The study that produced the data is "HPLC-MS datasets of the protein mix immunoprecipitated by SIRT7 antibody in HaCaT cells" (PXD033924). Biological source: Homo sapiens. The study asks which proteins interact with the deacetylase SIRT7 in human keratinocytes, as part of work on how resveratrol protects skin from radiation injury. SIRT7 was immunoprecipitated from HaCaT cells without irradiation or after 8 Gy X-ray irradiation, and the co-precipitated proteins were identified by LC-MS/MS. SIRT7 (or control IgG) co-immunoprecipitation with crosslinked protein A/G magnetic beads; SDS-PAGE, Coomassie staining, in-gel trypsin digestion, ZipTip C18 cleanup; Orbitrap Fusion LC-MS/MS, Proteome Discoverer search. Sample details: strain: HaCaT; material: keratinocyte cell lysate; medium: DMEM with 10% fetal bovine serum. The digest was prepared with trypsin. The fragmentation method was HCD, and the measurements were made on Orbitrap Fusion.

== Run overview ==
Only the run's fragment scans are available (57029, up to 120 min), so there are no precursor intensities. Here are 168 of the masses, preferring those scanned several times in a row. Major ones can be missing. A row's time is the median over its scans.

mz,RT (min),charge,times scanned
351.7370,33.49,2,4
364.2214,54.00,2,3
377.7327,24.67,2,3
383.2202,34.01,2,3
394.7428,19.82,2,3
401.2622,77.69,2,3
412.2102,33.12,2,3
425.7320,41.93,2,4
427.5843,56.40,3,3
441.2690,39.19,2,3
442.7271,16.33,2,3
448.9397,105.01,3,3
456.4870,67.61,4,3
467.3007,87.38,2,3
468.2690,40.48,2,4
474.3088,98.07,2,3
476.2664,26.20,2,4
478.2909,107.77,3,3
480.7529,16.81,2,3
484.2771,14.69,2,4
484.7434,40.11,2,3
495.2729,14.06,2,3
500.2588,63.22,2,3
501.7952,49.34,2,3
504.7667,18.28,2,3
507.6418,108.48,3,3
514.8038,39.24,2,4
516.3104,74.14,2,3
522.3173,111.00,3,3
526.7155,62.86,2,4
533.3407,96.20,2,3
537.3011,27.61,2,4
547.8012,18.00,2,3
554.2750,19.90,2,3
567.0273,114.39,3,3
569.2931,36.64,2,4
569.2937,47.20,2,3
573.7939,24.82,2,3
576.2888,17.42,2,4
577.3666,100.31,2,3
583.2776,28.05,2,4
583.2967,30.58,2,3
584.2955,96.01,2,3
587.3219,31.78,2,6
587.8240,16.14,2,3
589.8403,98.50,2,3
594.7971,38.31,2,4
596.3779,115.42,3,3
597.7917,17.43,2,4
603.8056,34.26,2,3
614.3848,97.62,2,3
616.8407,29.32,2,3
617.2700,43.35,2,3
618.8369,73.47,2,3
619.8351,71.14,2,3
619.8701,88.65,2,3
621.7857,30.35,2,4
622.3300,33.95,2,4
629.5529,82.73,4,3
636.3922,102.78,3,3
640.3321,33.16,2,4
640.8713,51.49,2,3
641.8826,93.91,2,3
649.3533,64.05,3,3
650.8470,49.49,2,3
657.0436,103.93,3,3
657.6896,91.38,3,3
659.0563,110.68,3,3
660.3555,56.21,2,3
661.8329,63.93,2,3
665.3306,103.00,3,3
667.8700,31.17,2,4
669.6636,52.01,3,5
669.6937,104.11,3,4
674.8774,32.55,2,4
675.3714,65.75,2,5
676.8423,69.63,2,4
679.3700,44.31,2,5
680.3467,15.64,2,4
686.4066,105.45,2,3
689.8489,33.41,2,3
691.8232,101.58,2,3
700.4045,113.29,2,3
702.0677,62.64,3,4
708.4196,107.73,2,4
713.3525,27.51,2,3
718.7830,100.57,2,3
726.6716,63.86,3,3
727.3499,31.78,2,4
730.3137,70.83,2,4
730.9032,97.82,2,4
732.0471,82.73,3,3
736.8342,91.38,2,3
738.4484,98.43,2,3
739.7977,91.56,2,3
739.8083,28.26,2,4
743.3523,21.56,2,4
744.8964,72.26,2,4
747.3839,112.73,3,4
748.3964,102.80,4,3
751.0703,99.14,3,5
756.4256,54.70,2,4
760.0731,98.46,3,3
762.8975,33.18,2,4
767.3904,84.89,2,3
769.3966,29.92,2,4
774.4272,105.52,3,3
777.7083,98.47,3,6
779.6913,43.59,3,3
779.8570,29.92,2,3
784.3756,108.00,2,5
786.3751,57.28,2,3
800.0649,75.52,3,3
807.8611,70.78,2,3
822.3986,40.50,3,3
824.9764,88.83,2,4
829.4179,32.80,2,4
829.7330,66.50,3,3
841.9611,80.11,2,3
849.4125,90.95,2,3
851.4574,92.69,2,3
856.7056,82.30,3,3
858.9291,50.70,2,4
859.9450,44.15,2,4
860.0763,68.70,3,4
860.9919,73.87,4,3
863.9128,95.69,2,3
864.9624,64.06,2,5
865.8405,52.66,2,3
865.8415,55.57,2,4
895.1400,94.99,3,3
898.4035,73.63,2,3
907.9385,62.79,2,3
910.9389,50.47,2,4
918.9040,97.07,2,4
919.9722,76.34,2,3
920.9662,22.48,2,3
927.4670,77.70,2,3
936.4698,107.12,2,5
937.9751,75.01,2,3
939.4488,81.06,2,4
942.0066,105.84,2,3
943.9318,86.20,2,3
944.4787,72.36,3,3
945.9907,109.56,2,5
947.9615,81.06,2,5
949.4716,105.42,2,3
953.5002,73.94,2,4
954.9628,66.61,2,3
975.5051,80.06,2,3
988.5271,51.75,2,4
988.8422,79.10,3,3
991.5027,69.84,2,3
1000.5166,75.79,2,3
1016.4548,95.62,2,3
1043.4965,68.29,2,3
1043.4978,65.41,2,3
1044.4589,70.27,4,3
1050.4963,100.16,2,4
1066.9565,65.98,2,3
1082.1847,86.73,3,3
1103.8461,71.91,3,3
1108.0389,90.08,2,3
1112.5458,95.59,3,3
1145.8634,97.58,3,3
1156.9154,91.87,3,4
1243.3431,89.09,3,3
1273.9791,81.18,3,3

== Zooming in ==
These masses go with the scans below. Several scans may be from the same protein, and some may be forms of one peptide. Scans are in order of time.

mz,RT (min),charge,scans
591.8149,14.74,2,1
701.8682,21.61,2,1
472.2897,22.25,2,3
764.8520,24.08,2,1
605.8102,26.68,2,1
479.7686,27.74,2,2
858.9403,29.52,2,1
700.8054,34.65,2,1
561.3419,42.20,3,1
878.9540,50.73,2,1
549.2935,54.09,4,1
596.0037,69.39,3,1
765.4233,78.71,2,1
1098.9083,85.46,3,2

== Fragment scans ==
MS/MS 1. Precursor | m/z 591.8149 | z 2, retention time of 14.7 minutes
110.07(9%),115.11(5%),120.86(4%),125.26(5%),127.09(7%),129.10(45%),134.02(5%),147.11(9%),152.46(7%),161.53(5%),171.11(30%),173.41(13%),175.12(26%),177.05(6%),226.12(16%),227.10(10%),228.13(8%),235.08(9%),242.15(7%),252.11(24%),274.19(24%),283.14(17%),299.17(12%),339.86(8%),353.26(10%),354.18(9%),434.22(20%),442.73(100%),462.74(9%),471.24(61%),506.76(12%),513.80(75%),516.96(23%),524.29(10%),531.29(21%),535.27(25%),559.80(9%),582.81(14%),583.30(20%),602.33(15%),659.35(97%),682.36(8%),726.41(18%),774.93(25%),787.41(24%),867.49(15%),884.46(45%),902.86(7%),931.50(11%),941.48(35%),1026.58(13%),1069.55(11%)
Peaks accounted for: 171.11 (b2); 175.12 (y1); 226.12 (int. PQ); 242.15 (b3); 274.19 (y2); 283.14 (int. GPQ); 299.17 (b4); 354.18 (int. AGPQ); 434.22 (y8-NH3++); 442.73 (y8++); 462.74 (y9-NH3++); 471.24 (y9++); 506.76 (y10++); 524.29 (b6); 531.29 (y4); 535.27 (y11++); 582.81 (p-H2O++); 583.30 (p-NH3++); 602.33 (y5); 659.35 (y6); 787.41 (y7); 884.46 (y8); 941.48 (y9); 1069.55 (y11)
Candidates, best first:
#1 LGAGPQGAQEVR (99%)
Source protein: Ribosomal protein S6 kinase alpha-4 (RPS6KA4, O75676)

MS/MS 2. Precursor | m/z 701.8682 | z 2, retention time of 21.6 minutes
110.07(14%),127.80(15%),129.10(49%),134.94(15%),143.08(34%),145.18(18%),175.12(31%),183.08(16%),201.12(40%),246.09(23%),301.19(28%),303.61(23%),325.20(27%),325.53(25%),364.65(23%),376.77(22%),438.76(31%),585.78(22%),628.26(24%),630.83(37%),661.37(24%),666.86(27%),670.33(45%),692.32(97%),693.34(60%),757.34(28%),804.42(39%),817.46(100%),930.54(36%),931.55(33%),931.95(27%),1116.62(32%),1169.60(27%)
Peaks accounted for: 129.10 (y1-H2O); 143.08 (b2); 301.19 (y3); 630.83 (y13++); 661.37 (y6); 817.46 (y8); 930.54 (y9); 1116.62 (y11)
Candidates, best first:
#1 AAGSGELGVTMKGPK (85%)
Source protein: Filamin-B (FLNB, O75369)

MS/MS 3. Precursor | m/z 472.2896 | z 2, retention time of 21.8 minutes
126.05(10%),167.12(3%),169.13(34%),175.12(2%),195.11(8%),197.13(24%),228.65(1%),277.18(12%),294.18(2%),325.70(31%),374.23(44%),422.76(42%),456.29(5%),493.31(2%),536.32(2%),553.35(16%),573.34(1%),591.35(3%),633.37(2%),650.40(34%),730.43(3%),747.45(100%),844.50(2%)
Peaks accounted for: 167.12 (int. PP-CO); 169.13 (a2); 175.12 (y1); 195.11 (int. PP); 197.13 (b2); 228.65 (y4++); 277.18 (y5++); 294.18 (b3); 325.70 (y6++); 374.23 (y7++); 422.76 (y8++); 456.29 (y4); 536.32 (y5-NH3); 553.35 (y5); 573.34 (int. PPPPIA); 633.37 (y6-NH3); 650.40 (y6); 730.43 (y7-NH3); 747.45 (y7); 844.50 (y8)
Candidates, best first:
#1 VPPPPPIAR (99%)
Source protein: Heterogeneous nuclear ribonucleoproteins C1/C2 (HNRNPC, P07910)

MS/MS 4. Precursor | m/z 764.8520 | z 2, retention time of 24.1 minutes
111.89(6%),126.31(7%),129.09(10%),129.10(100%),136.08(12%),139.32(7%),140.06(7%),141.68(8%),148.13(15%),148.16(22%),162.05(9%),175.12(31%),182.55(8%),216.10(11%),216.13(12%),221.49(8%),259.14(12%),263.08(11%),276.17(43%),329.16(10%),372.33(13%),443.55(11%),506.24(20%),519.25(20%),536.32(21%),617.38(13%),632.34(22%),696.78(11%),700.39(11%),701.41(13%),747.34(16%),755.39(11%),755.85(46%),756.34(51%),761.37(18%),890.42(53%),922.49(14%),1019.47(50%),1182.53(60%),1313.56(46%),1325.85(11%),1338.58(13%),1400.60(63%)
Peaks accounted for: 136.08 (immonium Y); 175.12 (y1); 216.13 (b2); 259.14 (y2-NH3); 276.17 (y2); 329.16 (b3-H2O); 519.25 (y4); 632.34 (y5); 755.85 (p-H2O++); 756.34 (p-NH3++); 761.37 (y6); 890.42 (y7); 1019.47 (y8); 1182.53 (y9); 1313.56 (y10); 1400.60 (y11)
Candidates, best first:
#1 KSMYEEEINETR (99%)
Source protein: Lamin-B1 (LMNB1, P20700)

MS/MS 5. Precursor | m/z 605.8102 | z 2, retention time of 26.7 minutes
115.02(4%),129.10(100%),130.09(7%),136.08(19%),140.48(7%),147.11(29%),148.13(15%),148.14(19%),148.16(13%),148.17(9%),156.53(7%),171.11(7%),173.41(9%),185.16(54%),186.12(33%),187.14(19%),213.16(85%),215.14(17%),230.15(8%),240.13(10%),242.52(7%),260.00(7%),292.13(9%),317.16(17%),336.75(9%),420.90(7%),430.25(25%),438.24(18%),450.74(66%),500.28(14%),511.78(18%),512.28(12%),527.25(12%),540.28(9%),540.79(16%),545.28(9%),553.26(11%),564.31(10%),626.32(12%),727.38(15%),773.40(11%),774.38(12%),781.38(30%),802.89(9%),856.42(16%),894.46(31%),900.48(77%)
Peaks accounted for: 129.10 (y1-H2O); 130.09 (y1-NH3); 136.08 (immonium Y); 147.11 (y1); 317.16 (b3); 430.25 (b4); 438.24 (y3); 511.78 (y8++); 540.28 (y9++); 545.28 (b5); 553.26 (y4); 773.40 (b7); 781.38 (y6); 894.46 (y7)
Candidates, best first:
#1 MGKIDIDYQK (99%)
Source protein: Splicing factor 3B subunit 2 (SF3B2, Q13435)

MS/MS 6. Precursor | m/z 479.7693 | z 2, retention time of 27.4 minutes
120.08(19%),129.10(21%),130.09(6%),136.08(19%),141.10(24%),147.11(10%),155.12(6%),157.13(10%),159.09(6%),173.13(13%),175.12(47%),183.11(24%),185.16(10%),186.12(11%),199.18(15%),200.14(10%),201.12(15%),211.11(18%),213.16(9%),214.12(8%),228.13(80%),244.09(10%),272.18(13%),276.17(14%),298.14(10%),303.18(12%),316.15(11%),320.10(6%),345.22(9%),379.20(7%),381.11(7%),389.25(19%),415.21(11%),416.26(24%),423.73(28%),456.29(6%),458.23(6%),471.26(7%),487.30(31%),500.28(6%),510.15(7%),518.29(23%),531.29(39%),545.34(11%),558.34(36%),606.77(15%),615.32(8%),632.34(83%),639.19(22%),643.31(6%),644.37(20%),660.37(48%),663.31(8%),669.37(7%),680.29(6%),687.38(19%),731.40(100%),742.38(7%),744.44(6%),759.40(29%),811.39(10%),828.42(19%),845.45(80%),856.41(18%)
Peaks accounted for: 175.12 (y1); 186.12 (int. NV-CO); 200.14 (a2); 211.11 (b2-NH3); 214.12 (int. NV); 228.13 (b2); 244.09 (int. NE); 276.17 (y2); 389.25 (y3); 471.26 (p-NH3++); 500.28 (y4-H2O); 518.29 (y4); 615.32 (y5-NH3); 632.34 (y5); 731.40 (y6); 828.42 (y7-NH3); 845.45 (y7)
Candidates, best first:
#1 INVNEITR (99%)
Source protein: Probable ATP-dependent RNA helicase DDX10 (DDX10, Q13206)

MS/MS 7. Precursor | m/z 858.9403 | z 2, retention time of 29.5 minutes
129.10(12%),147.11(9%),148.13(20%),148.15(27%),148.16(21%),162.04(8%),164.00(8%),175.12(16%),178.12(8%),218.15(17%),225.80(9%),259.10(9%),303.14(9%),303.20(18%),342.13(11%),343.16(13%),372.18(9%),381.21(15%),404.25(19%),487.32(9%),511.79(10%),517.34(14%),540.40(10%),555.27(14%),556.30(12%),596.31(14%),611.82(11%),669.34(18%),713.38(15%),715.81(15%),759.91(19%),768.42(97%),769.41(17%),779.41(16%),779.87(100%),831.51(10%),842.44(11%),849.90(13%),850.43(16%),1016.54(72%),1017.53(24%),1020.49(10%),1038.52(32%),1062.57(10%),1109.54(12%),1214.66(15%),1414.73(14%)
Peaks accounted for: 129.10 (y1-H2O); 147.11 (y1); 218.15 (y2); 303.14 (b2); 381.21 (y3); 555.27 (b9++); 611.82 (b10++); 850.43 (p-NH3++); 1109.54 (b9); 1214.66 (y10); 1414.73 (y12)
Candidates, best first:
#1 C[+71.0371]KAEHDQLLLNYAK (90%)
Source protein: Lamin-B1 (LMNB1, P20700)

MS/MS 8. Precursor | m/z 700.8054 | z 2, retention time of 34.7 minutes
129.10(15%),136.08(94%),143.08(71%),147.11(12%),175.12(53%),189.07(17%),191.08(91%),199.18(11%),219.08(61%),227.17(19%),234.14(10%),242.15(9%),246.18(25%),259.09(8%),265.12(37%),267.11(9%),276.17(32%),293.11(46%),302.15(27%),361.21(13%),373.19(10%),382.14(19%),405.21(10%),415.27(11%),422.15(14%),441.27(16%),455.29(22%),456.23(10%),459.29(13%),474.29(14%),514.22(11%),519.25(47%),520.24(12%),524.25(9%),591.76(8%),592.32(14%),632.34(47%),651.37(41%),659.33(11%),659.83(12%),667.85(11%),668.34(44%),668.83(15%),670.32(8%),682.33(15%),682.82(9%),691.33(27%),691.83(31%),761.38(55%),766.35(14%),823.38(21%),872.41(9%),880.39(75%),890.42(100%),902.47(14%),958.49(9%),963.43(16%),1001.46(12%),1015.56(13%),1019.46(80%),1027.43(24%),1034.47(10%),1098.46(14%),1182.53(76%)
Against scan 4, the neutral mass is about 128.09 Da lighter. The peaks in common include scan 4's y1, y2, y4, y5, y6, y7, y8 and y9.
Peaks accounted for: 136.08 (immonium Y); 175.12 (y1); 191.08 (a2); 219.08 (b2); 259.09 (int. EE); 265.12 (int. YE-CO); 276.17 (y2); 293.11 (int. YE); 382.14 (b3); 405.21 (y3); 422.15 (int. YEE); 519.25 (y4); 591.76 (y9++); 632.34 (y5); 761.38 (y6); 872.41 (y7-H2O); 890.42 (y7); 1001.46 (y8-H2O); 1019.46 (y8); 1182.53 (y9)
Candidates, best first:
#1 SMYEEEINETR (99%)
Source protein: Lamin-B1 (LMNB1, P20700)

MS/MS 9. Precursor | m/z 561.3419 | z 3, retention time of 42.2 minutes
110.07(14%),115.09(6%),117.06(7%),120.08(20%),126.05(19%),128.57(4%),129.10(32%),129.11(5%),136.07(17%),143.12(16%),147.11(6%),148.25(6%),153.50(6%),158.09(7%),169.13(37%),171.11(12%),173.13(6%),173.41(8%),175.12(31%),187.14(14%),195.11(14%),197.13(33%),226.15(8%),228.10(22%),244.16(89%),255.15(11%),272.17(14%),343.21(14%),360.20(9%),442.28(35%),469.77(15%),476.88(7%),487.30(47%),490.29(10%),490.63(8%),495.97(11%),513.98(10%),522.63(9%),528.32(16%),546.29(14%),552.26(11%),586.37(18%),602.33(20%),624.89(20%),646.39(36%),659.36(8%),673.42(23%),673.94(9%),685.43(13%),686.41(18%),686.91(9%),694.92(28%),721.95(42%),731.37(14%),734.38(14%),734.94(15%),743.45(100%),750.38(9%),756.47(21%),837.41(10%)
Compared with scan 3, the neutral mass is about 738.44 Da heavier. Recurring here: that scan's b2 and y1. Shifted by that mass, divided by the ion's charge: that scan's y5++ to 646.39 (y12++ here), y6++ to 694.92 (y13++ here), y7++ to 743.45 (y14++ here).
Peaks accounted for: 158.09 (y1-NH3); 169.13 (a2); 175.12 (y1); 197.13 (b2); 487.30 (y4); 490.29 (b10-H2O++); 495.97 (y14+++); 528.32 (y15+++); 586.37 (y5); 646.39 (y12++); 685.43 (y6); 694.92 (y13++); 734.94 (y14-NH3++); 743.45 (y14++); 756.47 (y7)
Candidates, best first:
#1 VPPPPPIAR[Deamidated]AVVPSKR (75%)
Source protein: Heterogeneous nuclear ribonucleoproteins C1/C2 (HNRNPC, P07910), if the peptide is right

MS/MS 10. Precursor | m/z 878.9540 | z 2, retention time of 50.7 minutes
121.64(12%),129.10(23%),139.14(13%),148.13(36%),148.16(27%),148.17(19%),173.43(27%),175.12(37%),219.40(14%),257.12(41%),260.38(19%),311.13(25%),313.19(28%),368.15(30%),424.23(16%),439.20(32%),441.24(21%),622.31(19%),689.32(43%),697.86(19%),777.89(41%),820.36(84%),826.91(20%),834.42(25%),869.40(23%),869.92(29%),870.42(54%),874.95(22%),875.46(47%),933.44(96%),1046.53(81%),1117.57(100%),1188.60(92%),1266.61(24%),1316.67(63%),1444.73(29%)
Peaks accounted for: 175.12 (y1); 257.12 (int. QQ); 313.19 (b3); 441.24 (b4); 689.32 (y5); 777.89 (y13-H2O++); 820.36 (y6); 933.44 (y7); 1046.53 (y8); 1117.57 (y9); 1188.60 (y10); 1316.67 (y11); 1444.73 (y12)
Candidates, best first:
#1 LAQQQAALLMQQEER (99%)
Source protein: Splicing factor 3B subunit 2 (SF3B2, Q13435)

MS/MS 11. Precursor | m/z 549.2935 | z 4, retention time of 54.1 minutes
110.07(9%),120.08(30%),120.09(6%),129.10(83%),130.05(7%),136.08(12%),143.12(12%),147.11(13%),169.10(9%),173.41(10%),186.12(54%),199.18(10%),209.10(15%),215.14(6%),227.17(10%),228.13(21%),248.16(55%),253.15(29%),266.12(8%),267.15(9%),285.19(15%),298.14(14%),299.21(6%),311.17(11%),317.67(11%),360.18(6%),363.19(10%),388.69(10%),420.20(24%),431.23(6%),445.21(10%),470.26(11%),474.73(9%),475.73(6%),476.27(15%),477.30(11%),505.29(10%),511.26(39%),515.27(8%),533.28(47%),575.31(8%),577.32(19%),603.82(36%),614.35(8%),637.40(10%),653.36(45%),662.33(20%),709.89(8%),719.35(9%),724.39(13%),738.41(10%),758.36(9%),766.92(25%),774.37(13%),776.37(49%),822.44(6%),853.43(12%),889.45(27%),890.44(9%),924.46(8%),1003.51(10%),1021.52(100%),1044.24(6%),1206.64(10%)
Peaks accounted for: 110.07 (immonium H); 120.08 (immonium F); 129.10 (y1-H2O); 147.11 (y1); 169.10 (int. PA); 186.12 (int. GK); 209.10 (b2); 215.14 (int. TI); 228.13 (int. GGL); 248.16 (y2); 266.12 (b3); 267.15 (b6++); 285.19 (int. VGK); 298.14 (int. PAE); 360.18 (b8++); 363.19 (y3); 388.69 (b9++); 420.20 (b5); 476.27 (y4); 505.29 (a6); 511.26 (y9++); 533.28 (b6); 575.31 (y10++); 577.32 (y5); 603.82 (y11++); 653.36 (y12++); 662.33 (b7); 709.89 (y13++); 719.35 (b8); 724.39 (y6); 738.41 (y14++); 758.36 (b9-H2O); 766.92 (y15++); 776.37 (b9); 822.44 (y16-H2O++); 853.43 (y7); 889.45 (b10); 924.46 (y8); 1003.51 (y9-H2O); 1021.52 (y9); 1206.64 (y11)
Candidates, best first:
#1 AHGPGLEGGLVGKPAEFTIDTK (99%)
Source protein: Filamin-B (FLNB, O75369)

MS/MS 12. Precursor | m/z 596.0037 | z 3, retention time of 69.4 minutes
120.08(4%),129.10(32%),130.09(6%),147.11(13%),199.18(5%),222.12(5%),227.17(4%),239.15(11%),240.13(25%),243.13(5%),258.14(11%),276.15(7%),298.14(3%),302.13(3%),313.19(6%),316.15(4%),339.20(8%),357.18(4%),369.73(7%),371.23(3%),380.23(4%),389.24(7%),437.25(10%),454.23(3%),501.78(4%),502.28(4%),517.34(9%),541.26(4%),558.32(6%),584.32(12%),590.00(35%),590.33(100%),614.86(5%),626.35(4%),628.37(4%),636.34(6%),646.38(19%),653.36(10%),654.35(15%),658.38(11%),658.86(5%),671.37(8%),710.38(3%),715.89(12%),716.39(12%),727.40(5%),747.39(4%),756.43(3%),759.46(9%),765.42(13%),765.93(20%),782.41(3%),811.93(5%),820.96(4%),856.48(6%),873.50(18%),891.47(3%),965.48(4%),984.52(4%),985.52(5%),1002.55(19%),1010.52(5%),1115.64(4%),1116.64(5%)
Peaks accounted for: 120.08 (b2-H2O++); 129.10 (y1-H2O); 130.09 (y1-NH3); 147.11 (y1); 199.18 (int. LL-CO); 227.17 (int. LL); 239.15 (b2-H2O); 240.13 (b2-NH3); 243.13 (int. LE); 258.14 (y2-H2O); 276.15 (y2); 298.14 (int. DSL-H2O); 302.13 (int. VDS); 316.15 (int. DSL); 339.20 (b3-NH3); 357.18 (int. LEN); 371.23 (y3-H2O); 380.23 (y6++); 389.24 (y3); 437.25 (y7++); 454.23 (b4-NH3); 501.78 (y8++); 502.28 (y8++ isotope); 517.34 (y4); 541.26 (b5-NH3); 558.32 (y9++); 590.00 (p-H2O+++); 590.33 (p-NH3+++); 614.86 (y10++); 628.37 (y5-H2O); 646.38 (y5); 653.36 (b6-H2O); 654.35 (b6-NH3); 658.38 (y11++); 671.37 (b6); 715.89 (y12++); 716.39 (y12++ isotope); 756.43 (y13-H2O++); 759.46 (y6); 765.42 (y13++); 765.93 (y13++ isotope); 811.93 (b14-NH3++); 820.96 (y14-NH3++); 856.48 (y7-NH3); 873.50 (y7); 984.52 (y8-H2O); 985.52 (y8-NH3); 1002.55 (y8); 1010.52 (b9-NH3); 1115.64 (y9); 1116.64 (y9 isotope)
Candidates, best first:
#1 QKVDSLLENLEKIEK (99%)
Source protein: Heterogeneous nuclear ribonucleoproteins C1/C2 (HNRNPC, P07910) (or a close relative)

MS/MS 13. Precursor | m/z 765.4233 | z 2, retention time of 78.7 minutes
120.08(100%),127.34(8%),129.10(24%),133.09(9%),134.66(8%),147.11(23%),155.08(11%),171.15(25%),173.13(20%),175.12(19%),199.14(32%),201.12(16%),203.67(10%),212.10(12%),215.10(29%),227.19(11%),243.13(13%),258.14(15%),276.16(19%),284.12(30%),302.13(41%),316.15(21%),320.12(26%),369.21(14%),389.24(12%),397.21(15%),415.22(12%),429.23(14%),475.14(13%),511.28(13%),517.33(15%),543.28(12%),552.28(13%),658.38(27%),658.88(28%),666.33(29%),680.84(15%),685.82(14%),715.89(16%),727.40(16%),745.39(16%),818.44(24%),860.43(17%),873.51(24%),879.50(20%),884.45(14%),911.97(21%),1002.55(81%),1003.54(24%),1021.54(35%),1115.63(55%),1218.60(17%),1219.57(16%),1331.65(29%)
Against scan 12, the neutral mass is about 256.16 Da lighter. The peaks in common include scan 12's y2, y3, y4, y7, y8, y9, y11++ and y12++. Moved by the same mass: scan 12's b6 to 415.22 (b4 here).
Peaks accounted for: 129.10 (y1-H2O); 147.11 (y1); 215.10 (b2); 258.14 (y2-H2O); 276.16 (y2); 284.12 (b3-H2O); 302.13 (b3); 316.15 (int. DSL); 389.24 (y3); 397.21 (b4-H2O); 415.22 (b4); 429.23 (int. DSLL); 517.33 (y4); 658.38 (y11++); 658.88 (y11++ isotope); 715.89 (y12++); 873.51 (y7); 1002.55 (y8); 1115.63 (y9)
Candidates, best first:
#1 VDSLLENLEKIEK (99%)
Source protein: Heterogeneous nuclear ribonucleoproteins C1/C2 (HNRNPC, P07910) (or a close relative)

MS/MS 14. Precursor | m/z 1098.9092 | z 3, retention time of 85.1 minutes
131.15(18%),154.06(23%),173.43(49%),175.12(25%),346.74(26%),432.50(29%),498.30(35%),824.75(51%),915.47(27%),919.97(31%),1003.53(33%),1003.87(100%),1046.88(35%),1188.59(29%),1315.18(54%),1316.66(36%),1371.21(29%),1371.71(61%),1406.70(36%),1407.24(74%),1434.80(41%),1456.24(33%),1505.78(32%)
Peaks accounted for: 175.12 (y1); 1003.87 (y26+++); 1046.88 (y27+++); 1188.59 (y10); 1315.18 (y22++); 1316.66 (y11); 1371.71 (y23++); 1407.24 (y24++)
Candidates, best first:
#1 VGEPVALSEEERLKLAQQ[Deamidated]QAALLMQQEER (25%)
#2 VGEPVALSEEERLKLAQ[Deamidated]QQAALLMQQEER (20%)
These differ only in where the modification sits.
Source protein: Splicing factor 3B subunit 2 (SF3B2, Q13435), if the peptide is right

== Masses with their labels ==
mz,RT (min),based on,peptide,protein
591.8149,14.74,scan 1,LGAGPQGAQEVR,RPS6KA4
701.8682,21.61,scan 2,AAGSGELGVTMKGPK,FLNB
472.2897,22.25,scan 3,VPPPPPIAR,HNRNPC
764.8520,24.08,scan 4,KSMYEEEINETR,LMNB1
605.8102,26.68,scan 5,MGKIDIDYQK,SF3B2
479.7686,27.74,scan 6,INVNEITR,DDX10
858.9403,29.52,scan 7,C[+71.0371]KAEHDQLLLNYAK,LMNB1
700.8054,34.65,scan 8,SMYEEEINETR,LMNB1
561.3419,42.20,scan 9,VPPPPPIAR[Deamidated]AVVPSKR (uncertain),"HNRNPC, if the peptide is right"
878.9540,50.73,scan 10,LAQQQAALLMQQEER,SF3B2
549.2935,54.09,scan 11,AHGPGLEGGLVGKPAEFTIDTK,FLNB
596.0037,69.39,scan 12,QKVDSLLENLEKIEK,HNRNPC (or a close relative)
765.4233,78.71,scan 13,VDSLLENLEKIEK,HNRNPC (or a close relative)
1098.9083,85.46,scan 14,VGEPVALSEEERLKLAQQ[Deamidated]QAALLMQQEER (only a guess),"SF3B2, if the peptide is right"

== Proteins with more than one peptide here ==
- Scans 2 and 11: 2 peptides of Filamin-B (FLNB, O75369). These scans cover residues 481-495 and 1045-1066 of its 2602 residues.
- Scans 3, 12 and 13: 3 peptides of Heterogeneous nuclear ribonucleoproteins C1/C2 (HNRNPC, P07910). These scans cover residues 143-151 and 205-219 of its 306 residues. 2 of the peptides could also come from a close relative. Scan 9 may belong here too.
- Scans 4, 7 and 8: 3 peptides of Lamin-B1 (LMNB1, P20700). These scans cover residues 110-123 and 209-220 of its 586 residues.
- Scans 5 and 10: 2 peptides of Splicing factor 3B subunit 2 (SF3B2, Q13435). These scans cover residues 149-163 and 561-570 of its 895 residues. Scan 14 may belong here too.